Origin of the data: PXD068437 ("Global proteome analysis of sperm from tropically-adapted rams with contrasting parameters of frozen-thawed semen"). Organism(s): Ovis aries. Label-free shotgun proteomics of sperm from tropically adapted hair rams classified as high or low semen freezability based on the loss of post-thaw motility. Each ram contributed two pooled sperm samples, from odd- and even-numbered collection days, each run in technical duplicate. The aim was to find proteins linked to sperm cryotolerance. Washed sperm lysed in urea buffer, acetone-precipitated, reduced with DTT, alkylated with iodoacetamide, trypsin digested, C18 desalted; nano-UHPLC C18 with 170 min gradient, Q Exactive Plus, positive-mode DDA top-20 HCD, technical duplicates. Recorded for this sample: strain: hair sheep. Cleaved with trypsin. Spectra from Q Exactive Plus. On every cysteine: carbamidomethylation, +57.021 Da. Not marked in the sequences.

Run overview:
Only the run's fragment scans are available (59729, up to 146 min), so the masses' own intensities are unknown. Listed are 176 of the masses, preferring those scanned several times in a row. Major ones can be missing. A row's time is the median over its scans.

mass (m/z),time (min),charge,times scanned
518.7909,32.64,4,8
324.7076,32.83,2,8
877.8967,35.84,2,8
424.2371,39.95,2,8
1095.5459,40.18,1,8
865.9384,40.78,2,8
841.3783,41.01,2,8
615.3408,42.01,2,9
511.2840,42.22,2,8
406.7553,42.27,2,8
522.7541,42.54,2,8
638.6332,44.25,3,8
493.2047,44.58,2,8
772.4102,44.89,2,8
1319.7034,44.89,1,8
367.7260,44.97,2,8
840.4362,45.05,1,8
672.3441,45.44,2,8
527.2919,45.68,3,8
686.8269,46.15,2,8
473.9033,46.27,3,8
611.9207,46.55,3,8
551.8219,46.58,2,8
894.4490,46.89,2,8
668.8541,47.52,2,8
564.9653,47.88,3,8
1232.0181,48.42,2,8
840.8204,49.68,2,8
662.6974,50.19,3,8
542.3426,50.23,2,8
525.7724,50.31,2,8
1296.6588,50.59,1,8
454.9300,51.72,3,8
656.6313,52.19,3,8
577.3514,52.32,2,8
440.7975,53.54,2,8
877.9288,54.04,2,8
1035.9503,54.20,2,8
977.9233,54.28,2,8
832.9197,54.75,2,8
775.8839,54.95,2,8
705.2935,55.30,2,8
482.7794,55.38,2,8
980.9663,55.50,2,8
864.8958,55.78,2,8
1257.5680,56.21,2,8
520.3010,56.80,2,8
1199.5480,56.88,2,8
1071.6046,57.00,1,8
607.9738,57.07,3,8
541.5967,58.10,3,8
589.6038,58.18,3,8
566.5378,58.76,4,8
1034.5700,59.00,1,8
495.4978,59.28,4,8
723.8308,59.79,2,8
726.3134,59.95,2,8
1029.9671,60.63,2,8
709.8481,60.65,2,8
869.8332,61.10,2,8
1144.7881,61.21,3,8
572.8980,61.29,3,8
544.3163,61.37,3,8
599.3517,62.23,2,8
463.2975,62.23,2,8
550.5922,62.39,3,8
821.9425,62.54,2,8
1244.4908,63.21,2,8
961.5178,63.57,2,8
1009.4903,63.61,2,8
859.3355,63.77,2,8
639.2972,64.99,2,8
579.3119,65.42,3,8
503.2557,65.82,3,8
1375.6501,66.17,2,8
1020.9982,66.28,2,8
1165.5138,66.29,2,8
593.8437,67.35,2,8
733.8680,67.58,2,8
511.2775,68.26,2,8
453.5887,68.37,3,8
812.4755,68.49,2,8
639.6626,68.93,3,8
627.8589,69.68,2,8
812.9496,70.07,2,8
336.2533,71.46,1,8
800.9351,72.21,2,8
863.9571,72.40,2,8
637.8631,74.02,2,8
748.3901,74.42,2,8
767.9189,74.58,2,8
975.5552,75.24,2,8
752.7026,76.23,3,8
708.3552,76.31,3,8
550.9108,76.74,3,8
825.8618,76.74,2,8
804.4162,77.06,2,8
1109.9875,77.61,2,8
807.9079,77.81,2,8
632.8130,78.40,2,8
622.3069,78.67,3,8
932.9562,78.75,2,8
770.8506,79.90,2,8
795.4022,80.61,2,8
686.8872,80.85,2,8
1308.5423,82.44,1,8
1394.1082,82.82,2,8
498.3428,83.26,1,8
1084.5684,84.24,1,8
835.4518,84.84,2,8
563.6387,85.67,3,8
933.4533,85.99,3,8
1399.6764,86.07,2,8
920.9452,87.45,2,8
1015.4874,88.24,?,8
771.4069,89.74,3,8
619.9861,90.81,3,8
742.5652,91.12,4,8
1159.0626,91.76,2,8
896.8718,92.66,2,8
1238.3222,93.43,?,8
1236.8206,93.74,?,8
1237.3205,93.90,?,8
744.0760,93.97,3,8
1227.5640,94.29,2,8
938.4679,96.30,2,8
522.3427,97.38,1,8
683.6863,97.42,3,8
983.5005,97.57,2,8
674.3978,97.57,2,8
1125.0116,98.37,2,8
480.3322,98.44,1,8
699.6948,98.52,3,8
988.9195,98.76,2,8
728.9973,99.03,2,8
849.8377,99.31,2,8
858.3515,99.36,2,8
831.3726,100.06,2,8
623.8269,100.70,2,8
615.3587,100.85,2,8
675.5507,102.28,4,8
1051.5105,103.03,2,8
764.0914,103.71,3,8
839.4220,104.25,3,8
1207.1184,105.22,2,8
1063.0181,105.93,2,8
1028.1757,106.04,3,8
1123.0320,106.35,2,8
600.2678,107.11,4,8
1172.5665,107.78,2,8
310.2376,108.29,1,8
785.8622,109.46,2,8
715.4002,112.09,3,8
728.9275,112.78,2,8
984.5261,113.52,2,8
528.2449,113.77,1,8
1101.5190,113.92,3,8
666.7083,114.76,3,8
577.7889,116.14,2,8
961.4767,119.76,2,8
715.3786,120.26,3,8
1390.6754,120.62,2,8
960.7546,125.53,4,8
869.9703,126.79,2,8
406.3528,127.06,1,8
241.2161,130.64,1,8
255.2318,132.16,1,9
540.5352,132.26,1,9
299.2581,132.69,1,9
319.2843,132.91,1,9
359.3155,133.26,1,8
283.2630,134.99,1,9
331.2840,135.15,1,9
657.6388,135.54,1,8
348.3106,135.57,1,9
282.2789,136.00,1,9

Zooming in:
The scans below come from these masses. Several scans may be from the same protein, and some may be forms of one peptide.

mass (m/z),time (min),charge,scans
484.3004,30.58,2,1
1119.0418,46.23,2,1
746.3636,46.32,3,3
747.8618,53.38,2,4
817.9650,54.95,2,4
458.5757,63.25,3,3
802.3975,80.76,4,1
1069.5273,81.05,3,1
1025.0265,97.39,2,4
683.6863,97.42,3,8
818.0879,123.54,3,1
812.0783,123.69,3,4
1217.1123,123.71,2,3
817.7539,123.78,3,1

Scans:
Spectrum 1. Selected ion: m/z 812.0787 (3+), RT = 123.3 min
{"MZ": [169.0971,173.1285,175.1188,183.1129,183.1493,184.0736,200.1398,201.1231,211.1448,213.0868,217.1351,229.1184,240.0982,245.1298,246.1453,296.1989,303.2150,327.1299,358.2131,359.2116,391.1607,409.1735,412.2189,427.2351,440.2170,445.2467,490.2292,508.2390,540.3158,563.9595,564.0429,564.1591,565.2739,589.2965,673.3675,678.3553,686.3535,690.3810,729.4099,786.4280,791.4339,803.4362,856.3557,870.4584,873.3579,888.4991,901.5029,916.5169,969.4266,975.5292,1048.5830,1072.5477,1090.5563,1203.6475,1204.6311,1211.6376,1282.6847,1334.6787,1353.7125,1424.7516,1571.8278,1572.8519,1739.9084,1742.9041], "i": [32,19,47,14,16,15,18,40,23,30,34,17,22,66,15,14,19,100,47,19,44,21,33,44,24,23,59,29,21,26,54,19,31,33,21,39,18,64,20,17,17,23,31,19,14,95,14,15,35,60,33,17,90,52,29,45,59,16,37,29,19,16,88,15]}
Peptide: VNMDNDIALLMLDSPIIFNER with an M+1 precursor (high)
Source protein: Serine protease 55 (PRSS55, A0AC11B4T2)
Assigned peaks: 175.1188 is y1, 391.1607 is int. FNE, 565.2739 is y4, 678.3553 is y5, 791.4339 is y6, 856.3557 is b8-NH3, 888.4991 is y7, 969.4266 is b9-NH3, 975.5292 is y8, 1072.5477 is y9-H2O, 1090.5563 is y9, 1203.6475 is y10, 1334.6787 is y11

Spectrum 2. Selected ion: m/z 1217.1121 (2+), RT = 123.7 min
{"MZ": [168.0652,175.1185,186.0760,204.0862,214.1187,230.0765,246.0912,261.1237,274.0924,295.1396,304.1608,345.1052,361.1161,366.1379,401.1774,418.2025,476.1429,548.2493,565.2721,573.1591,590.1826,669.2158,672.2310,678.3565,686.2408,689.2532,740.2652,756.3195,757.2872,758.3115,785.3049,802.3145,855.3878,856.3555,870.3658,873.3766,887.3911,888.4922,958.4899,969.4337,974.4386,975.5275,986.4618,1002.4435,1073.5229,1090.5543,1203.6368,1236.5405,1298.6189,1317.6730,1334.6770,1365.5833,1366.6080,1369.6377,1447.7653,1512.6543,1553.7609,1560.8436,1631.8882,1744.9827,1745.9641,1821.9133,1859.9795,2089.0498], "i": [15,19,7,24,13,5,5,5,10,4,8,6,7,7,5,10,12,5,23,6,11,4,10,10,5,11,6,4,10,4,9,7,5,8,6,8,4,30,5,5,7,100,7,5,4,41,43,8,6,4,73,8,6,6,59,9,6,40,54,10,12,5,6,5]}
Peptide: VNMDNDIALLMLDSPIIFNER (very high)
Source protein: Serine protease 55 (PRSS55, A0AC11B4T2)
Assigned peaks: 175.1185 is y1, 214.1187 is b2, 230.0765 is int. DN, 246.0912 is int. NM, 304.1608 is y2, 345.1052 is int. DND, 361.1161 is int. NMD, 401.1774 is y3-NH3, 418.2025 is y3, 476.1429 is int. MDND, 548.2493 is y4-NH3, 565.2721 is y4, 672.2310 is b6-NH3, 678.3565 is y5, 689.2532 is b6, 785.3049 is b7-NH3, 856.3555 is b8-NH3, 873.3766 is b8, 888.4922 is y7, 958.4899 is y8-NH3, 969.4337 is b9-NH3, 975.5275 is y8, 986.4618 is b9, 1073.5229 is y9-NH3, 1090.5543 is y9, 1203.6368 is y10, 1334.6770 is y11, 1447.7653 is y12, 1560.8436 is y13, 1631.8882 is y14, 1744.9827 is y15, 1859.9795 is y16, 2089.0498 is y18

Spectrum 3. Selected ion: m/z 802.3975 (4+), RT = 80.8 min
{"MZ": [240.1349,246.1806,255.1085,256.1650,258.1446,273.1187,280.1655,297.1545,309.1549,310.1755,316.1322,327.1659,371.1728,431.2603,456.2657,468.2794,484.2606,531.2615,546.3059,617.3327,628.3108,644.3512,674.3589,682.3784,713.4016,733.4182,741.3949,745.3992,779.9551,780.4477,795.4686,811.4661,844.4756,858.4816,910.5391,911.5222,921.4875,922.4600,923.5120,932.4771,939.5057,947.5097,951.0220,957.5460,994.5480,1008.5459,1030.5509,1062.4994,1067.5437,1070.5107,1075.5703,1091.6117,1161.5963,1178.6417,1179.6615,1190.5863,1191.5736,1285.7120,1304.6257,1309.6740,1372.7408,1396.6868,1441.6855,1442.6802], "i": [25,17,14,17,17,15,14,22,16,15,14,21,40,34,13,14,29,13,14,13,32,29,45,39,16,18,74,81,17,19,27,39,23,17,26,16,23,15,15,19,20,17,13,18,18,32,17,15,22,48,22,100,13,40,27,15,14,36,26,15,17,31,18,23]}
Peptide: KEPLCLPTQPSLSQWHNCWVAGWGQVK (very high)
Source protein: Serine protease 55 (PRSS55, A0AC11B4T2)
Assigned peaks: 240.1349 is b2-H2O, 246.1806 is y2, 258.1446 is b2, 309.1549 is int. PTQ-H2O, 327.1659 is int. PTQ, 371.1728 is int. PLC, 431.2603 is y4, 468.2794 is b4, 484.2606 is int. PLCL, 617.3327 is y5, 628.3108 is b5, 674.3589 is y6, 713.4016 is a6, 741.3949 is b6, 745.3992 is y7, 844.4756 is y8, 921.4875 is b8-H2O, 922.4600 is b8-NH3, 939.5057 is b8, 1030.5509 is y9, 1067.5437 is b9, 1070.5107 is y18^2, 1190.5863 is y10, 1304.6257 is y11, 1441.6855 is y12, 1442.6802 is y12+i
Probable second peptide in the scan: IAALQSAGVVVSMSPAQLGTTIYK/3 at m/z 802.44, with 256.1650 is b3, 310.1755 is y2, 682.3784 is y6, 811.4661 is b9, 910.5391 is b10, 923.5120 is y8, 1091.6117 is y10, 1178.6417 is y11, 1309.6740 is y12

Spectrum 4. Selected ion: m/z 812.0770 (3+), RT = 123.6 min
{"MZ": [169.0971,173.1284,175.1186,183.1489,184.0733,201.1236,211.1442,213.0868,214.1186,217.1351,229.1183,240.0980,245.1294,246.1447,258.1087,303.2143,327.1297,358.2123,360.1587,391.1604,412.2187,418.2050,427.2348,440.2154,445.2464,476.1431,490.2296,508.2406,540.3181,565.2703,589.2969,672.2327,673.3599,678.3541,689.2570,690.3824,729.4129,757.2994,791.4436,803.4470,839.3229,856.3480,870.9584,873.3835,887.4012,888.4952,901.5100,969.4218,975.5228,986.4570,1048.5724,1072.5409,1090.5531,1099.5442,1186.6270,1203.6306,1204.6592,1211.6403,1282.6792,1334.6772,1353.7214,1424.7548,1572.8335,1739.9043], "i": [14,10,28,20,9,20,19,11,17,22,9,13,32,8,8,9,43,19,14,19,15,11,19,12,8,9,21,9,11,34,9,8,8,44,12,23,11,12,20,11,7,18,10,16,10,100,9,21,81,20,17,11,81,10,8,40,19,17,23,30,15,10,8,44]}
Peptide: VNMDNDIALLMLDSPIIFNER with an M+1 precursor (very high)
Source protein: Serine protease 55 (PRSS55, A0AC11B4T2)
Assigned peaks: 175.1186 is y1, 183.1489 is int. PI-CO, 201.1236 is int. DI-CO, 211.1442 is int. PI, 214.1186 is b2, 217.1351 is int. LM-CO, 229.1183 is int. DI, 245.1294 is int. LM, 360.1587 is int. MLD, 391.1604 is int. FNE, 418.2050 is y3, 476.1431 is int. MDND, 565.2703 is y4, 672.2327 is b6-NH3, 678.3541 is y5, 689.2570 is b6, 791.4436 is y6, 856.3480 is b8-NH3, 873.3835 is b8, 888.4952 is y7, 975.5228 is y8, 986.4570 is b9, 1072.5409 is y9-H2O, 1090.5531 is y9, 1099.5442 is b10, 1203.6306 is y10, 1334.6772 is y11

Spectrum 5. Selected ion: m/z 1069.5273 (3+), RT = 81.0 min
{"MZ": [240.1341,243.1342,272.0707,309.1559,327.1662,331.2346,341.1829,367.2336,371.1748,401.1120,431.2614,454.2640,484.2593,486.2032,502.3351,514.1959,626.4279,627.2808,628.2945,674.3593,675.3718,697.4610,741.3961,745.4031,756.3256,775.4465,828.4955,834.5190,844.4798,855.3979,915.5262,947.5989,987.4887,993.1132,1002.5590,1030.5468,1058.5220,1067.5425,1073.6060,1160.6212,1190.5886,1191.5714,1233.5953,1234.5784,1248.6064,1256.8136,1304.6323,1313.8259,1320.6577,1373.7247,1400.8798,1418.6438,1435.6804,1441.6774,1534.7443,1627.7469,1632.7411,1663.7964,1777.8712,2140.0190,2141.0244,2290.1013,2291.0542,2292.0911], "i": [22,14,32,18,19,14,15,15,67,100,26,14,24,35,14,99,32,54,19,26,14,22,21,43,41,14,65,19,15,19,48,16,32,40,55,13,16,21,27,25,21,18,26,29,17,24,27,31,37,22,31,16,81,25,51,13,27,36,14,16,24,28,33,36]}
The same neutral mass as scan 3, in a different charge state and at about the same time. Shared peaks include scan 3's y4, y6, y7, y8, y9, y10, y11 and y12.
Peptide: KEPLCLPTQPSLSQWHNCWVAGWGQVK (high)
Source protein: Serine protease 55 (PRSS55, A0AC11B4T2)
Assigned peaks: 240.1341 is b2-H2O, 431.2614 is y4, 674.3593 is y6, 741.3961 is b6, 745.4031 is y7, 844.4798 is y8, 1030.5468 is y9, 1067.5425 is b9, 1190.5886 is y10, 1233.5953 is y21^2, 1304.6323 is y11, 1441.6774 is y12, 1627.7469 is y13, 2140.0190 is y18, 2141.0244 is y18+i

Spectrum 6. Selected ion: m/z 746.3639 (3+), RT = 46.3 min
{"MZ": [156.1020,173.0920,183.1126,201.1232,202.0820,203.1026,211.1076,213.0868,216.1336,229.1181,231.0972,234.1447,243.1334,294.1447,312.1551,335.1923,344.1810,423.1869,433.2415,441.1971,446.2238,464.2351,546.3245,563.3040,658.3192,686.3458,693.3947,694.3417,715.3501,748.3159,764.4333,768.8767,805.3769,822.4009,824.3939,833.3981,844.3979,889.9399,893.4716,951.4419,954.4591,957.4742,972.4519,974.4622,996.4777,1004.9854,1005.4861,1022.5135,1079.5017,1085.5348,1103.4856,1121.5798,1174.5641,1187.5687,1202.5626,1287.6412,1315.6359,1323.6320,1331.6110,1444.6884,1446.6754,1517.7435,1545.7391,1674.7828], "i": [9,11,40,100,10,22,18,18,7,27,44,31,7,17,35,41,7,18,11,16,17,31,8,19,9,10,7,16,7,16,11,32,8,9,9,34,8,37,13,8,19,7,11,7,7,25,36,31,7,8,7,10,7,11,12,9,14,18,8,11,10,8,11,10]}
Peptide: EVTELEGRPFGAEQMVETSK (very high)
Source protein: Serine protease 55 (PRSS55, A0AC11B4T2)
Assigned peaks: 201.1232 is a2, 203.1026 is int. TE-CO, 211.1076 is b2-H2O, 213.0868 is int. TE-H2O, 216.1336 is y2-H2O, 229.1181 is b2, 231.0972 is int. TE, 234.1447 is y2, 243.1334 is int. EL, 312.1551 is b3-H2O, 335.1923 is y3, 344.1810 is int. TEL, 441.1971 is b4-H2O, 446.2238 is y4-H2O, 464.2351 is y4, 563.3040 is y5, 694.3417 is y6, 768.8767 is y14^2, 805.3769 is y7-NH3, 822.4009 is y7, 824.3939 is y15-H2O^2, 833.3981 is y15^2, 889.9399 is y16^2, 951.4419 is y8, 954.4591 is y17^2, 996.4777 is y18-NH3^2, 1004.9854 is y18^2, 1005.4861 is y18^2+i, 1079.5017 is y10, 1323.6320 is y12, 1674.7828 is b15

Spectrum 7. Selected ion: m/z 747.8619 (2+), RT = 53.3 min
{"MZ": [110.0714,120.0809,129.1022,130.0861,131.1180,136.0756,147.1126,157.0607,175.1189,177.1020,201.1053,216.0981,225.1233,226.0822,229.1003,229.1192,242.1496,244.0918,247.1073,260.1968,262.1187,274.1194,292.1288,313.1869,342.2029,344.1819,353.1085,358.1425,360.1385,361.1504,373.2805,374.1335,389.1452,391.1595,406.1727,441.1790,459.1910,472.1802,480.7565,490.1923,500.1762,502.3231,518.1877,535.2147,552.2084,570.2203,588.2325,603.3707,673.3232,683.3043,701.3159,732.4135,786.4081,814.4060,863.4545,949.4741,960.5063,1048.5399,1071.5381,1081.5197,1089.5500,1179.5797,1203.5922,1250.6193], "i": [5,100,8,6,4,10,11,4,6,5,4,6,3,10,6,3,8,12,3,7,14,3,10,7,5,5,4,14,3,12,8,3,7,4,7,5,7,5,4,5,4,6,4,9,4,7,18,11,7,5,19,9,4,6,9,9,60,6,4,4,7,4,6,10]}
Peptide: SGFNEPMETELLK (very high)
Source protein: Serine protease 55 (PRSS55, A0AC11B4T2)
Assigned peaks: 120.0809 is imm(F), 129.1022 is y1-H2O, 130.0861 is y1-NH3, 147.1126 is y1, 201.1053 is int. PM-CO, 216.0981 is int. NE-CO, 226.0822 is int. NE-H2O, 229.1003 is int. PM, 244.0918 is int. NE, 260.1968 is y2, 262.1187 is int. FN, 274.1194 is b3-H2O, 292.1288 is b3, 344.1819 is int. TEL, 358.1425 is int. EPM, 360.1385 is int. ETE, 373.2805 is y3, 389.1452 is b4-NH3, 391.1595 is int. FNE, 406.1727 is b4, 459.1910 is int. PMET, 480.7565 is y8^2, 502.3231 is y4, 518.1877 is b5-NH3, 535.2147 is b5, 588.2325 is int. PMETE, 603.3707 is y5, 701.3159 is int. PMETEL, 732.4135 is y6, 863.4545 is y7, 960.5063 is y8, 1071.5381 is y9-H2O, 1089.5500 is y9, 1203.5922 is y10

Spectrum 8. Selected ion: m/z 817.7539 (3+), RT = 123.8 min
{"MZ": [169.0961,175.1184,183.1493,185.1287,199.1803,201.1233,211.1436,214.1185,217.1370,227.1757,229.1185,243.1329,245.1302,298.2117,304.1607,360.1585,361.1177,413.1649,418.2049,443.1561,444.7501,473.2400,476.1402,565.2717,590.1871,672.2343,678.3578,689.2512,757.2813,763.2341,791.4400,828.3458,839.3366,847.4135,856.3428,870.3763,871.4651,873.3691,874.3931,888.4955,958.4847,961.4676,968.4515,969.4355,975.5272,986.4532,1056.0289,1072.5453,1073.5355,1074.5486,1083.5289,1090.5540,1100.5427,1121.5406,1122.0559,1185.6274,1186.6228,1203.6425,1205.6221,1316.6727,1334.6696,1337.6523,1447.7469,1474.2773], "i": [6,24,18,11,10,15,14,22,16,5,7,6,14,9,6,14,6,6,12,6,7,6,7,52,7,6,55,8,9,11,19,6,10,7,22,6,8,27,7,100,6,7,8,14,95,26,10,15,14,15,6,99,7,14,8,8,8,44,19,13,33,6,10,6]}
Peptide: VNMDNDIALLM[+15.9949]LDSPIIFNER with an M+2 precursor (high)
Source protein: Serine protease 55 (PRSS55, A0AC11B4T2)
Assigned peaks: 175.1184 is y1, 183.1493 is int. PI-CO, 185.1287 is int. IA, 199.1803 is int. LL-CO, 201.1233 is int. DI-CO, 211.1436 is int. PI, 214.1185 is b2, 227.1757 is int. LL, 229.1185 is int. DI, 298.2117 is int. IAL, 304.1607 is y2, 361.1177 is int. NMD, 418.2049 is y3, 443.1561 is b4-NH3, 444.7501 is y7^2, 565.2717 is y4, 672.2343 is b6-NH3, 678.3578 is y5, 689.2512 is b6, 791.4400 is y6, 856.3428 is b8-NH3, 871.4651 is y7-NH3, 873.3691 is b8, 888.4955 is y7, 958.4847 is y8-NH3, 968.4515 is b9-H2O, 969.4355 is b9-NH3, 975.5272 is y8, 986.4532 is b9, 1072.5453 is y9-H2O, 1073.5355 is y9-NH3, 1090.5540 is y9, 1185.6274 is y10-H2O, 1186.6228 is y10-NH3, 1203.6425 is y10

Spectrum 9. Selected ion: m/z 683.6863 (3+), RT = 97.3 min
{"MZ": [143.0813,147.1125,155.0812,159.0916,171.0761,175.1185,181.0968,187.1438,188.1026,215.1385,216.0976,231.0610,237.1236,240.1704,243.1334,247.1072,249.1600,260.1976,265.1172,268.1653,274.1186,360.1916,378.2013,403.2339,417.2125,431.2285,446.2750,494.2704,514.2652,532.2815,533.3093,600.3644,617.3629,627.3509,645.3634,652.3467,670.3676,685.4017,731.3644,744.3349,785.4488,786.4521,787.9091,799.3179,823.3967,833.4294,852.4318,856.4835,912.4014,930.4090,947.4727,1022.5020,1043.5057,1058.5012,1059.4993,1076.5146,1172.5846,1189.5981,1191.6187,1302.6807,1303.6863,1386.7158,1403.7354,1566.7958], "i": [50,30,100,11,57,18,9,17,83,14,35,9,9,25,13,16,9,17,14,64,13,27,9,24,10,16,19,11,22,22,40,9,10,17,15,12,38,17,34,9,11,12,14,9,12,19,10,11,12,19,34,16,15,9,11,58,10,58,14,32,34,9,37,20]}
Peptide: NTPGIYTLLENYHSWIK (very high)
Source protein: Serine protease 55 (PRSS55, A0AC11B4T2)
Assigned peaks: 147.1125 is y1, 155.0812 is int. PG, 159.0916 is imm(W), 187.1438 is int. TL-CO, 188.1026 is a2, 215.1385 is int. TL, 216.0976 is b2, 237.1236 is int. YT-CO, 243.1334 is int. LE, 247.1072 is int. YT-H2O, 260.1976 is y2, 265.1172 is int. YT, 268.1653 is int. PGI, 274.1186 is int. SW, 360.1916 is int. IYT-H2O, 378.2013 is int. IYT, 431.2285 is int. PGIY, 446.2750 is y3, 533.3093 is y4, 645.3634 is int. PGIYTL, 670.3676 is y5, 833.4294 is y6, 947.4727 is y7, 1058.5012 is y8-H2O, 1059.4993 is y8-H2O+i, 1076.5146 is y8, 1189.5981 is y9, 1302.6807 is y10, 1303.6863 is y10+i, 1386.7158 is y11-NH3, 1403.7354 is y11, 1566.7958 is y12

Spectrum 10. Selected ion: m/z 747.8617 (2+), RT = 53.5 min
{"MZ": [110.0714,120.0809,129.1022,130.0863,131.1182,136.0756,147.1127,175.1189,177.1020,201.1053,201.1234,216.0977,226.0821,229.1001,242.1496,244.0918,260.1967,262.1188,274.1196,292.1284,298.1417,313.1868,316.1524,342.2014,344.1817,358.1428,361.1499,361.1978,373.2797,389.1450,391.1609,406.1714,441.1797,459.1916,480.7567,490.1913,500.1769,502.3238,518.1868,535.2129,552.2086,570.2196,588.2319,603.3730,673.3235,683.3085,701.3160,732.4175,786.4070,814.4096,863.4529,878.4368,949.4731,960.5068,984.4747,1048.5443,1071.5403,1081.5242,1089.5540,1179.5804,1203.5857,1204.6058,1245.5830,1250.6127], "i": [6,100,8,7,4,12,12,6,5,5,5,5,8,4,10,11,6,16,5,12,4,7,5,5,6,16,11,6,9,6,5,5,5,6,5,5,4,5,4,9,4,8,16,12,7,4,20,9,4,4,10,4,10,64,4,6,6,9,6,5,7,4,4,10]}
The same precursor as scan 7 and at about the same time. Recurring here: that scan's y4, y5, y6, y7, y8, y8^2, y9 and y10.
Peptide: SGFNEPMETELLK (very high)
Source protein: Serine protease 55 (PRSS55, A0AC11B4T2)
Assigned peaks: 120.0809 is imm(F), 129.1022 is y1-H2O, 130.0863 is y1-NH3, 147.1127 is y1, 201.1053 is int. PM-CO, 216.0977 is int. NE-CO, 226.0821 is int. NE-H2O, 229.1001 is int. PM, 244.0918 is int. NE, 260.1967 is y2, 262.1188 is int. FN, 274.1196 is b3-H2O, 292.1284 is b3, 344.1817 is int. TEL, 358.1428 is int. EPM, 373.2797 is y3, 389.1450 is b4-NH3, 391.1609 is int. FNE, 406.1714 is b4, 459.1916 is int. PMET, 480.7567 is y8^2, 502.3238 is y4, 518.1868 is b5-NH3, 535.2129 is b5, 588.2319 is int. PMETE, 603.3730 is y5, 701.3160 is int. PMETEL, 732.4175 is y6, 863.4529 is y7, 960.5068 is y8, 1071.5403 is y9-H2O, 1089.5540 is y9, 1203.5857 is y10

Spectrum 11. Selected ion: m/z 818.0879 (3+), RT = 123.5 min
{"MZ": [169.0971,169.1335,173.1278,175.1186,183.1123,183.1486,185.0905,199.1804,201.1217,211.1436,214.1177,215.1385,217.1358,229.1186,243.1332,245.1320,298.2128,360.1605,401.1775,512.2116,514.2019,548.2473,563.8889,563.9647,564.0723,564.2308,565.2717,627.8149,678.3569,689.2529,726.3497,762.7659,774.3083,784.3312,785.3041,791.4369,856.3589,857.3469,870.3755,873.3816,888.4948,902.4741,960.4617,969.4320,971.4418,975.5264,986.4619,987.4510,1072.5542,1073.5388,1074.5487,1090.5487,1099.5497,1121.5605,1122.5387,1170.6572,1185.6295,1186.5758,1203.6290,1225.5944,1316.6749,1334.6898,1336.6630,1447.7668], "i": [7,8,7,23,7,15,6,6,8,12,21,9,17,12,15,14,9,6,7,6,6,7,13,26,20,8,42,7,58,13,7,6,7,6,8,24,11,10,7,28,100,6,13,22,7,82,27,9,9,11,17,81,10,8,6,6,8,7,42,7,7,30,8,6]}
Peptide: VNMDNDIALLM[+15.9949]LDSPIIFNER with an M+3 precursor (high)
Source protein: Serine protease 55 (PRSS55, A0AC11B4T2)
Assigned peaks: 175.1186 is y1, 183.1486 is int. PI-CO, 185.0905 is int. SP, 201.1217 is int. DI-CO, 211.1436 is int. PI, 214.1177 is b2, 229.1186 is int. DI, 298.2128 is int. IAL, 401.1775 is y3-NH3, 548.2473 is y4-NH3, 565.2717 is y4, 678.3569 is y5, 689.2529 is b6, 784.3312 is b7-H2O, 785.3041 is b7-NH3, 791.4369 is y6, 856.3589 is b8-NH3, 873.3816 is b8, 888.4948 is y7, 969.4320 is b9-NH3, 975.5264 is y8, 986.4619 is b9, 1072.5542 is y9-H2O, 1073.5388 is y9-NH3, 1074.5487 is y9-NH3+i, 1090.5487 is y9, 1099.5497 is b10, 1185.6295 is y10-H2O, 1203.6290 is y10

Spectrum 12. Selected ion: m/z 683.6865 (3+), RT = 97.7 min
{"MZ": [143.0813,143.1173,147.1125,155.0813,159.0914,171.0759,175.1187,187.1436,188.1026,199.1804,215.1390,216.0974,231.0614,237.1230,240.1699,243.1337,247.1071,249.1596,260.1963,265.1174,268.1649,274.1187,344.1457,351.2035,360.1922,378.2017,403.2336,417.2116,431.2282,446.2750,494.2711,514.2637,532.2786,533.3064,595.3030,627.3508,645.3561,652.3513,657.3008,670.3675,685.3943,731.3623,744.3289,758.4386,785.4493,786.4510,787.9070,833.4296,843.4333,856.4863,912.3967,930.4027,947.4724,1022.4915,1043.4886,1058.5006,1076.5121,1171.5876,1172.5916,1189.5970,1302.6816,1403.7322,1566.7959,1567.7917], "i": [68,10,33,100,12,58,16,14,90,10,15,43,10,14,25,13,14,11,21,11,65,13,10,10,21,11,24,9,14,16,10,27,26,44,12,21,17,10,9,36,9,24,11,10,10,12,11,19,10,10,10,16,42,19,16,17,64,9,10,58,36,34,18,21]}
Same precursor as scan 9 and at about the same time. The peaks in common include scan 9's y5, y6, y7, y8, y9, y10, y11 and y12.
Peptide: NTPGIYTLLENYHSWIK (very high)
Source protein: Serine protease 55 (PRSS55, A0AC11B4T2)
Assigned peaks: 147.1125 is y1, 155.0813 is int. PG, 159.0914 is imm(W), 187.1436 is int. TL-CO, 188.1026 is a2, 215.1390 is int. TL, 216.0974 is b2, 237.1230 is int. YT-CO, 243.1337 is int. LE, 247.1071 is int. YT-H2O, 260.1963 is y2, 265.1174 is int. YT, 268.1649 is int. PGI, 274.1187 is int. SW, 360.1922 is int. IYT-H2O, 378.2017 is int. IYT, 431.2282 is int. PGIY, 446.2750 is y3, 532.2786 is int. PGIYT, 533.3064 is y4, 595.3030 is y9^2, 645.3561 is int. PGIYTL, 652.3513 is y5-H2O, 670.3675 is y5, 833.4296 is y6, 947.4724 is y7, 1058.5006 is y8-H2O, 1076.5121 is y8, 1171.5876 is y9-H2O, 1172.5916 is y9-H2O+i, 1189.5970 is y9, 1302.6816 is y10, 1403.7322 is y11, 1566.7959 is y12, 1567.7917 is y12+i

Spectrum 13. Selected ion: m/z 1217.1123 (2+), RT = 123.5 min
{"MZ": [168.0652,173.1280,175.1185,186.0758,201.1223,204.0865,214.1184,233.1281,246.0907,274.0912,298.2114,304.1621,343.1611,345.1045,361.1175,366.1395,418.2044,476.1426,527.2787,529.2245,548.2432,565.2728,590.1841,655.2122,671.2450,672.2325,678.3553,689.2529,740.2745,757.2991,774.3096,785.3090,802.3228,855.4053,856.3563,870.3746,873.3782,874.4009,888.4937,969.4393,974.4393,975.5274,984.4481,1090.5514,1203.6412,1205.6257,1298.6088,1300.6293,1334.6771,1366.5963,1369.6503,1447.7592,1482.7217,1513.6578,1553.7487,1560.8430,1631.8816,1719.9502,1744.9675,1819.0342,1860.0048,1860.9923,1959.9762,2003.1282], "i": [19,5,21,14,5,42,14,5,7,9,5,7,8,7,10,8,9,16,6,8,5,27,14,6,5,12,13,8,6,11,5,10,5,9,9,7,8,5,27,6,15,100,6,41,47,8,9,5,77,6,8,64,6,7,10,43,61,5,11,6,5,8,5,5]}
The same precursor as scan 2 and at about the same time. The peaks in common include that scan's y9, y10, y11, y12, y13, y14, y15 and y16.
Peptide: VNMDNDIALLMLDSPIIFNER (very high)
Source protein: Serine protease 55 (PRSS55, A0AC11B4T2)
Assigned peaks: 175.1185 is y1, 214.1184 is b2, 246.0907 is int. NM, 298.2114 is int. IAL, 304.1621 is y2, 343.1611 is int. NDI, 345.1045 is int. DND, 361.1175 is int. NMD, 418.2044 is y3, 476.1426 is int. MDND, 548.2432 is y4-NH3, 565.2728 is y4, 671.2450 is b6-H2O, 672.2325 is b6-NH3, 678.3553 is y5, 689.2529 is b6, 785.3090 is b7-NH3, 856.3563 is b8-NH3, 873.3782 is b8, 888.4937 is y7, 969.4393 is b9-NH3, 975.5274 is y8, 1090.5514 is y9, 1203.6412 is y10, 1334.6771 is y11, 1447.7592 is y12, 1560.8430 is y13, 1631.8816 is y14, 1744.9675 is y15, 1860.0048 is y16, 1860.9923 is y16+i

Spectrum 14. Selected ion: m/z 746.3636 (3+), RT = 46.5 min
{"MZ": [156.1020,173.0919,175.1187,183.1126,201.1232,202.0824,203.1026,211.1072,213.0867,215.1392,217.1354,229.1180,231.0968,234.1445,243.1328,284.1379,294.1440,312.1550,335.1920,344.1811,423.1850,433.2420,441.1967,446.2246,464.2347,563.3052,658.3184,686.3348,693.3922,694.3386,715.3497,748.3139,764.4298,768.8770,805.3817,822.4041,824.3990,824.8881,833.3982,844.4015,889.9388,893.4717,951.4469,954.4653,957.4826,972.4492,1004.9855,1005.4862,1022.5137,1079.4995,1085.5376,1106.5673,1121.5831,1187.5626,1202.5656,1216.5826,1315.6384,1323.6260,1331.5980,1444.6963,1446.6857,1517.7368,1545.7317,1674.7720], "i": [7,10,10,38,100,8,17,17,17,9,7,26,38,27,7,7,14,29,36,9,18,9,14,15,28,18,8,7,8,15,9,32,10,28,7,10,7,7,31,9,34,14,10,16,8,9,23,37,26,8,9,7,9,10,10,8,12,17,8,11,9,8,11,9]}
The same precursor as scan 6 and at about the same time. The peaks in common include that scan's y8, y10, y12, y14^2, y15^2, y16^2, y17^2 and y18^2.
Peptide: EVTELEGRPFGAEQMVETSK (very high)
Source protein: Serine protease 55 (PRSS55, A0AC11B4T2)
Assigned peaks: 201.1232 is a2, 203.1026 is int. TE-CO, 211.1072 is b2-H2O, 213.0867 is int. TE-H2O, 215.1392 is int. EL-CO, 229.1180 is b2, 231.0968 is int. TE, 234.1445 is y2, 243.1328 is int. EL, 312.1550 is b3-H2O, 335.1920 is y3, 344.1811 is int. TEL, 441.1967 is b4-H2O, 446.2246 is y4-H2O, 464.2347 is y4, 563.3052 is y5, 694.3386 is y6, 768.8770 is y14^2, 805.3817 is y7-NH3, 822.4041 is y7, 824.3990 is y15-H2O^2, 824.8881 is y15-NH3^2, 833.3982 is y15^2, 889.9388 is y16^2, 951.4469 is y8, 954.4653 is y17^2, 1004.9855 is y18^2, 1005.4862 is y18^2+i, 1079.4995 is y10, 1323.6260 is y12, 1674.7720 is b15

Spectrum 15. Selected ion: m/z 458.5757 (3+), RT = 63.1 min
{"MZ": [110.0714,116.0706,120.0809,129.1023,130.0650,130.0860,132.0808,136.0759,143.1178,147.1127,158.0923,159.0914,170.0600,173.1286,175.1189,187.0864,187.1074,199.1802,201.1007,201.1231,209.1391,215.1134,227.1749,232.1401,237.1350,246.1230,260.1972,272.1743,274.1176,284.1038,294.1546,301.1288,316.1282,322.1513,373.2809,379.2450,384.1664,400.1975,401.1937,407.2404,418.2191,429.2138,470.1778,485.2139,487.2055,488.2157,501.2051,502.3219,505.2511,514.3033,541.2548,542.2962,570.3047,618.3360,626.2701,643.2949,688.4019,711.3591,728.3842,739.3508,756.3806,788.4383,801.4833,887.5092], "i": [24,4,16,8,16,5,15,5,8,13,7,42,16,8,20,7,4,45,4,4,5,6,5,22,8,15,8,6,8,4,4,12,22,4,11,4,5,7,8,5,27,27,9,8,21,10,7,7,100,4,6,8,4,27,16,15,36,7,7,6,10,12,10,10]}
Peptide: WYHVGIISWGR (very high)
Source protein: Serine protease 55 (PRSS55, A0AC11B4T2)
Assigned peaks: 110.0714 is imm(H), 136.0759 is imm(Y), 158.0923 is y1-NH3, 159.0914 is imm(W), 173.1286 is int. IS-CO, 175.1189 is y1, 199.1802 is int. II-CO, 201.1007 is y3-NH3^2, 201.1231 is int. IS, 209.1391 is int. HV-CO, 215.1134 is y2-NH3, 227.1749 is int. II, 232.1401 is y2, 237.1350 is int. HV, 246.1230 is int. SW-CO, 274.1176 is int. SW, 294.1546 is int. HVG, 301.1288 is int. YH, 322.1513 is b5^2, 400.1975 is int. YHV, 401.1937 is y3-NH3, 407.2404 is int. HVGI, 418.2191 is y3, 487.2055 is b3, 505.2511 is y4, 618.3360 is y5, 643.2949 is b5, 728.3842 is a6, 756.3806 is b6, 788.4383 is y7, 887.5092 is y8

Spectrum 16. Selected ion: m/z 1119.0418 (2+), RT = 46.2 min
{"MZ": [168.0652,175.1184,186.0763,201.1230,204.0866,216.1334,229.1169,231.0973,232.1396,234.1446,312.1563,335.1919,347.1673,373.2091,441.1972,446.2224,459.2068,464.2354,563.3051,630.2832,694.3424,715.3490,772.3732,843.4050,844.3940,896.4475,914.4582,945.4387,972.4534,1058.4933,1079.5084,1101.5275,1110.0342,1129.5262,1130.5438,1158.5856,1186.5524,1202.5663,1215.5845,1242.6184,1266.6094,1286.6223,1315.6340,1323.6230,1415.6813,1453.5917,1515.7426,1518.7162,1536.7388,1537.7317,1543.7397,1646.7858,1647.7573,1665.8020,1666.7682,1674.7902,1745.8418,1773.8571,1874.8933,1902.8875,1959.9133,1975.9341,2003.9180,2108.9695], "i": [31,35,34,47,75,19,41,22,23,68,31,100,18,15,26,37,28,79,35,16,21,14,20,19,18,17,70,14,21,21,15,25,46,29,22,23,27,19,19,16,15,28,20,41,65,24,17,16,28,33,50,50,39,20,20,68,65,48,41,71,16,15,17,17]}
Same neutral mass as scan 14, in a different charge state and at about the same time. The peaks in common include that scan's b15, y2, y3, y4, y5, y6, y10 and y12.
Peptide: EVTELEGRPFGAEQMVETSK (very high)
Source protein: Serine protease 55 (PRSS55, A0AC11B4T2)
Assigned peaks: 201.1230 is a2, 216.1334 is y2-H2O, 229.1169 is b2, 231.0973 is int. TE, 234.1446 is y2, 312.1563 is b3-H2O, 335.1919 is y3, 441.1972 is b4-H2O, 446.2224 is y4-H2O, 459.2068 is b4, 464.2354 is y4, 563.3051 is y5, 630.2832 is int. PFGAEQ, 694.3424 is y6, 772.3732 is b14^2, 896.4475 is b8-H2O, 914.4582 is b8, 945.4387 is y17-H2O^2, 1079.5084 is y10, 1110.0342 is prec-H2O^2, 1158.5856 is b10, 1215.5845 is b11, 1286.6223 is b12, 1323.6230 is y12, 1415.6813 is b13, 1515.7426 is a14, 1518.7162 is y14-H2O, 1536.7388 is y14, 1537.7317 is y14+i, 1543.7397 is b14, 1646.7858 is a15, 1647.7573 is y15-H2O, 1665.8020 is y15, 1674.7902 is b15, 1745.8418 is a16, 1773.8571 is b16, 1874.8933 is a17, 1902.8875 is b17, 1975.9341 is a18, 2003.9180 is b18

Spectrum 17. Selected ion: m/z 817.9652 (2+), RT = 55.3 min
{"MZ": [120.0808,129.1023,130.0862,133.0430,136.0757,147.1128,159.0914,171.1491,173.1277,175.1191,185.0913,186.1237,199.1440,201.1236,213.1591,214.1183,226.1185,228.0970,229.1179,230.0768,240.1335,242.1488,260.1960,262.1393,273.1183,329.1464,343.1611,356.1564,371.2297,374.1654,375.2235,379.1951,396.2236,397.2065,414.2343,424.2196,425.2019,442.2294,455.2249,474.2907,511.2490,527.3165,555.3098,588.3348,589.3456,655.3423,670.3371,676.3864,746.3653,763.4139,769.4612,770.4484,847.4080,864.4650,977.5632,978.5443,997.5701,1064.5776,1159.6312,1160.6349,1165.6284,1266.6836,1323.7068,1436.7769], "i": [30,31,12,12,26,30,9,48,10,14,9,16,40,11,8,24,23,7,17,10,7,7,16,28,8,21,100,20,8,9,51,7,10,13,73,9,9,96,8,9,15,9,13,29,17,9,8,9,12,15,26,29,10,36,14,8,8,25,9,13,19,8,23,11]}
Peptide: VVLGTTSLTSSSLEIK (very high)
Source protein: Serine protease 55 (PRSS55, A0AC11B4T2)
Assigned peaks: 129.1023 is y1-H2O, 130.0862 is y1-NH3, 147.1128 is y1, 171.1491 is a2, 199.1440 is b2, 260.1960 is y2, 371.2297 is y3-H2O, 424.2196 is y8-NH3^2, 589.3456 is y5, 676.3864 is y6, 763.4139 is y7, 864.4650 is y8, 977.5632 is y9, 1064.5776 is y10, 1165.6284 is y11, 1266.6836 is y12, 1323.7068 is y13, 1436.7769 is y14

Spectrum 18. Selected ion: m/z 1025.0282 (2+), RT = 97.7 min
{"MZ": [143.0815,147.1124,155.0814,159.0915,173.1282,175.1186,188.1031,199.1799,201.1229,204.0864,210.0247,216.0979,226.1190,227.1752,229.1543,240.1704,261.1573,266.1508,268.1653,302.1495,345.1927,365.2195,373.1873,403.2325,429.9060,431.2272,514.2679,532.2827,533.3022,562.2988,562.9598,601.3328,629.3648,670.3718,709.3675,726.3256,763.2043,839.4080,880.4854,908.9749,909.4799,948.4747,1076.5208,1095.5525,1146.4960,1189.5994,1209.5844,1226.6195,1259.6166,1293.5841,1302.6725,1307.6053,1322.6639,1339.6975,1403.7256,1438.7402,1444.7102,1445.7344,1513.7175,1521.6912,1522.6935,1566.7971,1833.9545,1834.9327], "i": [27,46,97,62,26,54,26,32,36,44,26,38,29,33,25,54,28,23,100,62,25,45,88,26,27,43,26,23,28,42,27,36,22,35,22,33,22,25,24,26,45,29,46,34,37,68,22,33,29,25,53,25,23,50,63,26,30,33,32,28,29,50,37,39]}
Same neutral mass as scan 12, in a different charge state and at about the same time. The peaks in common include scan 12's y1, y4, y5, y8, y9, y10, y11 and y12.
Peptide: NTPGIYTLLENYHSWIK (very high)
Source protein: Serine protease 55 (PRSS55, A0AC11B4T2)
Assigned peaks: 147.1124 is y1, 159.0915 is imm(W), 188.1031 is a2, 216.0979 is b2, 268.1653 is int. PGI, 431.2272 is int. PGIY, 533.3022 is y4, 670.3718 is y5, 908.9749 is y15-NH3^2, 909.4799 is y15-NH3^2+i, 1076.5208 is y8, 1189.5994 is y9, 1302.6725 is y10, 1403.7256 is y11, 1566.7971 is y12, 1833.9545 is y15

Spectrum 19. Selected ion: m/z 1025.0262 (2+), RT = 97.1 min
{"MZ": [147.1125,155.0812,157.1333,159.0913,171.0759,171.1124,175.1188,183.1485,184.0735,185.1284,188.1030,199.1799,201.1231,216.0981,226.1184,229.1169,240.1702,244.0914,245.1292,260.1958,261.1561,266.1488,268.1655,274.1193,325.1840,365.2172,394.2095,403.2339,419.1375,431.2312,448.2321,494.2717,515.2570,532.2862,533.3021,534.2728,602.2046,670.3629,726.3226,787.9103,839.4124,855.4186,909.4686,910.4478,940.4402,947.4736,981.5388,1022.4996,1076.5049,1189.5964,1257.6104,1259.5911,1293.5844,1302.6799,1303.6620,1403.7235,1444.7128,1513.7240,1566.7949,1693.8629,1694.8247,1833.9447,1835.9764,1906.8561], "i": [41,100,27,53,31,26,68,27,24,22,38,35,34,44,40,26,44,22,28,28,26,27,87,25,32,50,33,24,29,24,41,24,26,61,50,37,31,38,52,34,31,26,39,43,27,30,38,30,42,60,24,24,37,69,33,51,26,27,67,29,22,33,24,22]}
The same neutral mass as scan 12, at another charge. The peaks in common include that scan's y4, y5, y7, y8, y9, y10, y11 and y12.
Peptide: NTPGIYTLLENYHSWIK (very high)
Source protein: Serine protease 55 (PRSS55, A0AC11B4T2)
Assigned peaks: 147.1125 is y1, 159.0913 is imm(W), 188.1030 is a2, 216.0981 is b2, 260.1958 is y2, 268.1655 is int. PGI, 533.3021 is y4, 670.3629 is y5, 947.4736 is y7, 1076.5049 is y8, 1189.5964 is y9, 1302.6799 is y10, 1403.7235 is y11, 1566.7949 is y12, 1833.9447 is y15

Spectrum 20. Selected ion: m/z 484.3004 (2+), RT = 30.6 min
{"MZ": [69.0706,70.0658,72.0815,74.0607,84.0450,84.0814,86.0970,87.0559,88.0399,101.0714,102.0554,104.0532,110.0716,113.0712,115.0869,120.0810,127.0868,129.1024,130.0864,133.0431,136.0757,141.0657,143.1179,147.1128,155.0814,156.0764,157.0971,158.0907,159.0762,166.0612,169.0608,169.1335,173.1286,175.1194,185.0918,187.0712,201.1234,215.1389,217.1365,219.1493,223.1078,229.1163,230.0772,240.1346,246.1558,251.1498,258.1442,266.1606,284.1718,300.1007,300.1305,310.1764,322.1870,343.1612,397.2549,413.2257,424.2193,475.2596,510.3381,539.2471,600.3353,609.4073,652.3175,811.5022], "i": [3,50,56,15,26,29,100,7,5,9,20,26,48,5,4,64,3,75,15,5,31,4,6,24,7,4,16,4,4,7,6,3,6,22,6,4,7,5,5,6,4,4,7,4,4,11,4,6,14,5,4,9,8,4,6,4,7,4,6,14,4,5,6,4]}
Peptide: GVTTVILHK (very high)
Source protein: Serine protease 55 (PRSS55, A0AC11B4T2)
Assigned peaks: 72.0815 is imm(V), 74.0607 is imm(T), 84.0814 is imm(K-NH3), 86.0970 is imm(L/I), 110.0716 is imm(H), 129.1024 is a2, 130.0864 is y1-NH3, 147.1128 is y1, 157.0971 is b2, 173.1286 is int. VT-CO, 201.1234 is int. VT, 240.1346 is b3-H2O, 251.1498 is int. LH, 258.1442 is b3, 266.1606 is y2-H2O, 284.1718 is y2, 397.2549 is y3, 510.3381 is y4, 609.4073 is y5, 811.5022 is y7

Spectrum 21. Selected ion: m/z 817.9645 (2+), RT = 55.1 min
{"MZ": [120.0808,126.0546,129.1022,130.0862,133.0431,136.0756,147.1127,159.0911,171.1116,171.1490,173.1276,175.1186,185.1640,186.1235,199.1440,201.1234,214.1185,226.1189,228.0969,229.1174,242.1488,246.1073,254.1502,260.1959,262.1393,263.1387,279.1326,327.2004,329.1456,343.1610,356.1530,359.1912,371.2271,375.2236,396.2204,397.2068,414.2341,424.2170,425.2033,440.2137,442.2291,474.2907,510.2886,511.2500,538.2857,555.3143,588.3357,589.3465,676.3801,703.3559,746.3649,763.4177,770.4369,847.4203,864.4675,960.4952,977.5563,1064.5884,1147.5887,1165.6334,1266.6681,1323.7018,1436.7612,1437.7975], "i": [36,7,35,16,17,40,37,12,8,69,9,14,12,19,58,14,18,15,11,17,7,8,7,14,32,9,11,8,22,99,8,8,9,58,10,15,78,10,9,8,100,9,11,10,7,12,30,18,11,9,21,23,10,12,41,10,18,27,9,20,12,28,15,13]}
The same precursor as scan 17 and at about the same time. Shared peaks include that scan's y7, y8, y9, y10, y11, y12, y13 and y14.
Peptide: VVLGTTSLTSSSLEIK (very high)
Source protein: Serine protease 55 (PRSS55, A0AC11B4T2)
Assigned peaks: 129.1022 is y1-H2O, 130.0862 is y1-NH3, 147.1127 is y1, 171.1490 is a2, 199.1440 is b2, 260.1959 is y2, 371.2271 is y3-H2O, 424.2170 is y8-NH3^2, 589.3465 is y5, 676.3801 is y6, 763.4177 is y7, 864.4675 is y8, 977.5563 is y9, 1064.5884 is y10, 1165.6334 is y11, 1266.6681 is y12, 1323.7018 is y13, 1436.7612 is y14

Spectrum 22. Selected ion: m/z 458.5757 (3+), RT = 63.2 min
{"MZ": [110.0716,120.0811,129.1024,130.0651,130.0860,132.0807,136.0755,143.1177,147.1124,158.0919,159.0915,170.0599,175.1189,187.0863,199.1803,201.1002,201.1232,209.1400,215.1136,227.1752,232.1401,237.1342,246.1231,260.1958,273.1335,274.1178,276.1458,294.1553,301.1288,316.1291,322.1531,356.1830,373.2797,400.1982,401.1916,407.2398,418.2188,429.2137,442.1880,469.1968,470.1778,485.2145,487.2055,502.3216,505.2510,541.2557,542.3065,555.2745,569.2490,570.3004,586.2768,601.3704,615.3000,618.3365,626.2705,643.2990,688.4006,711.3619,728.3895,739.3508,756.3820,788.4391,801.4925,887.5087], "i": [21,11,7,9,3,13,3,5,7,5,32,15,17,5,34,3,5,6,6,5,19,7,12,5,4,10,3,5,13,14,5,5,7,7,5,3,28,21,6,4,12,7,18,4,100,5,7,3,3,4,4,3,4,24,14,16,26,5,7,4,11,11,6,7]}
Same precursor as scan 15 and at about the same time. Recurring here: scan 15's b6, y1, y2, y3, y4, y5, y7 and y8.
Peptide: WYHVGIISWGR (very high)
Source protein: Serine protease 55 (PRSS55, A0AC11B4T2)
Assigned peaks: 110.0716 is imm(H), 136.0755 is imm(Y), 158.0919 is y1-NH3, 159.0915 is imm(W), 175.1189 is y1, 199.1803 is int. II-CO, 201.1002 is y3-NH3^2, 201.1232 is int. IS, 209.1400 is int. HV-CO, 215.1136 is y2-NH3, 227.1752 is int. II, 232.1401 is y2, 237.1342 is int. HV, 246.1231 is int. SW-CO, 273.1335 is int. YH-CO, 274.1178 is int. SW, 294.1553 is int. HVG, 301.1288 is int. YH, 322.1531 is b5^2, 400.1982 is int. YHV, 401.1916 is y3-NH3, 407.2398 is int. HVGI, 418.2188 is y3, 469.1968 is b3-H2O, 487.2055 is b3, 505.2510 is y4, 586.2768 is b4, 615.3000 is a5, 618.3365 is y5, 643.2990 is b5, 728.3895 is a6, 756.3820 is b6, 788.4391 is y7, 887.5087 is y8

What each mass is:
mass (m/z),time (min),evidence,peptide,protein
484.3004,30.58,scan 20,GVTTVILHK,PRSS55
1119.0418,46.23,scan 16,EVTELEGRPFGAEQMVETSK,PRSS55
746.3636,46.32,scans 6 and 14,EVTELEGRPFGAEQMVETSK,PRSS55
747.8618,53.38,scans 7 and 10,SGFNEPMETELLK,PRSS55
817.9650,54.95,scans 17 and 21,VVLGTTSLTSSSLEIK,PRSS55
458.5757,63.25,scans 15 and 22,WYHVGIISWGR,PRSS55
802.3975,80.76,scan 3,KEPLCLPTQPSLSQWHNCWVAGWGQVK,PRSS55
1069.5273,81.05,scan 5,KEPLCLPTQPSLSQWHNCWVAGWGQVK,PRSS55
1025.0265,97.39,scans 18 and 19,NTPGIYTLLENYHSWIK,PRSS55
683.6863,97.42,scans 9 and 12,NTPGIYTLLENYHSWIK,PRSS55
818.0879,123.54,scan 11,VNMDNDIALLM[+15.9949]LDSPIIFNER with an M+3 precursor,PRSS55
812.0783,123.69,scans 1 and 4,VNMDNDIALLMLDSPIIFNER with an M+1 precursor,PRSS55
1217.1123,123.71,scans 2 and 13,VNMDNDIALLMLDSPIIFNER,PRSS55
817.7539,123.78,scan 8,VNMDNDIALLM[+15.9949]LDSPIIFNER with an M+2 precursor,PRSS55

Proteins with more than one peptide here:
- Scans 1, 2, 3, 4, 5, 6, 7, 8, 9, 10, 11, 12, 13, 14, 15, 16, 17, 18, 19, 20, 21 and 22: 8 peptides of Serine protease 55 (PRSS55, A0AC11B4T2). These scans cover residues 89-113, 118-178, 231-241 and 247-283 of its 314 residues.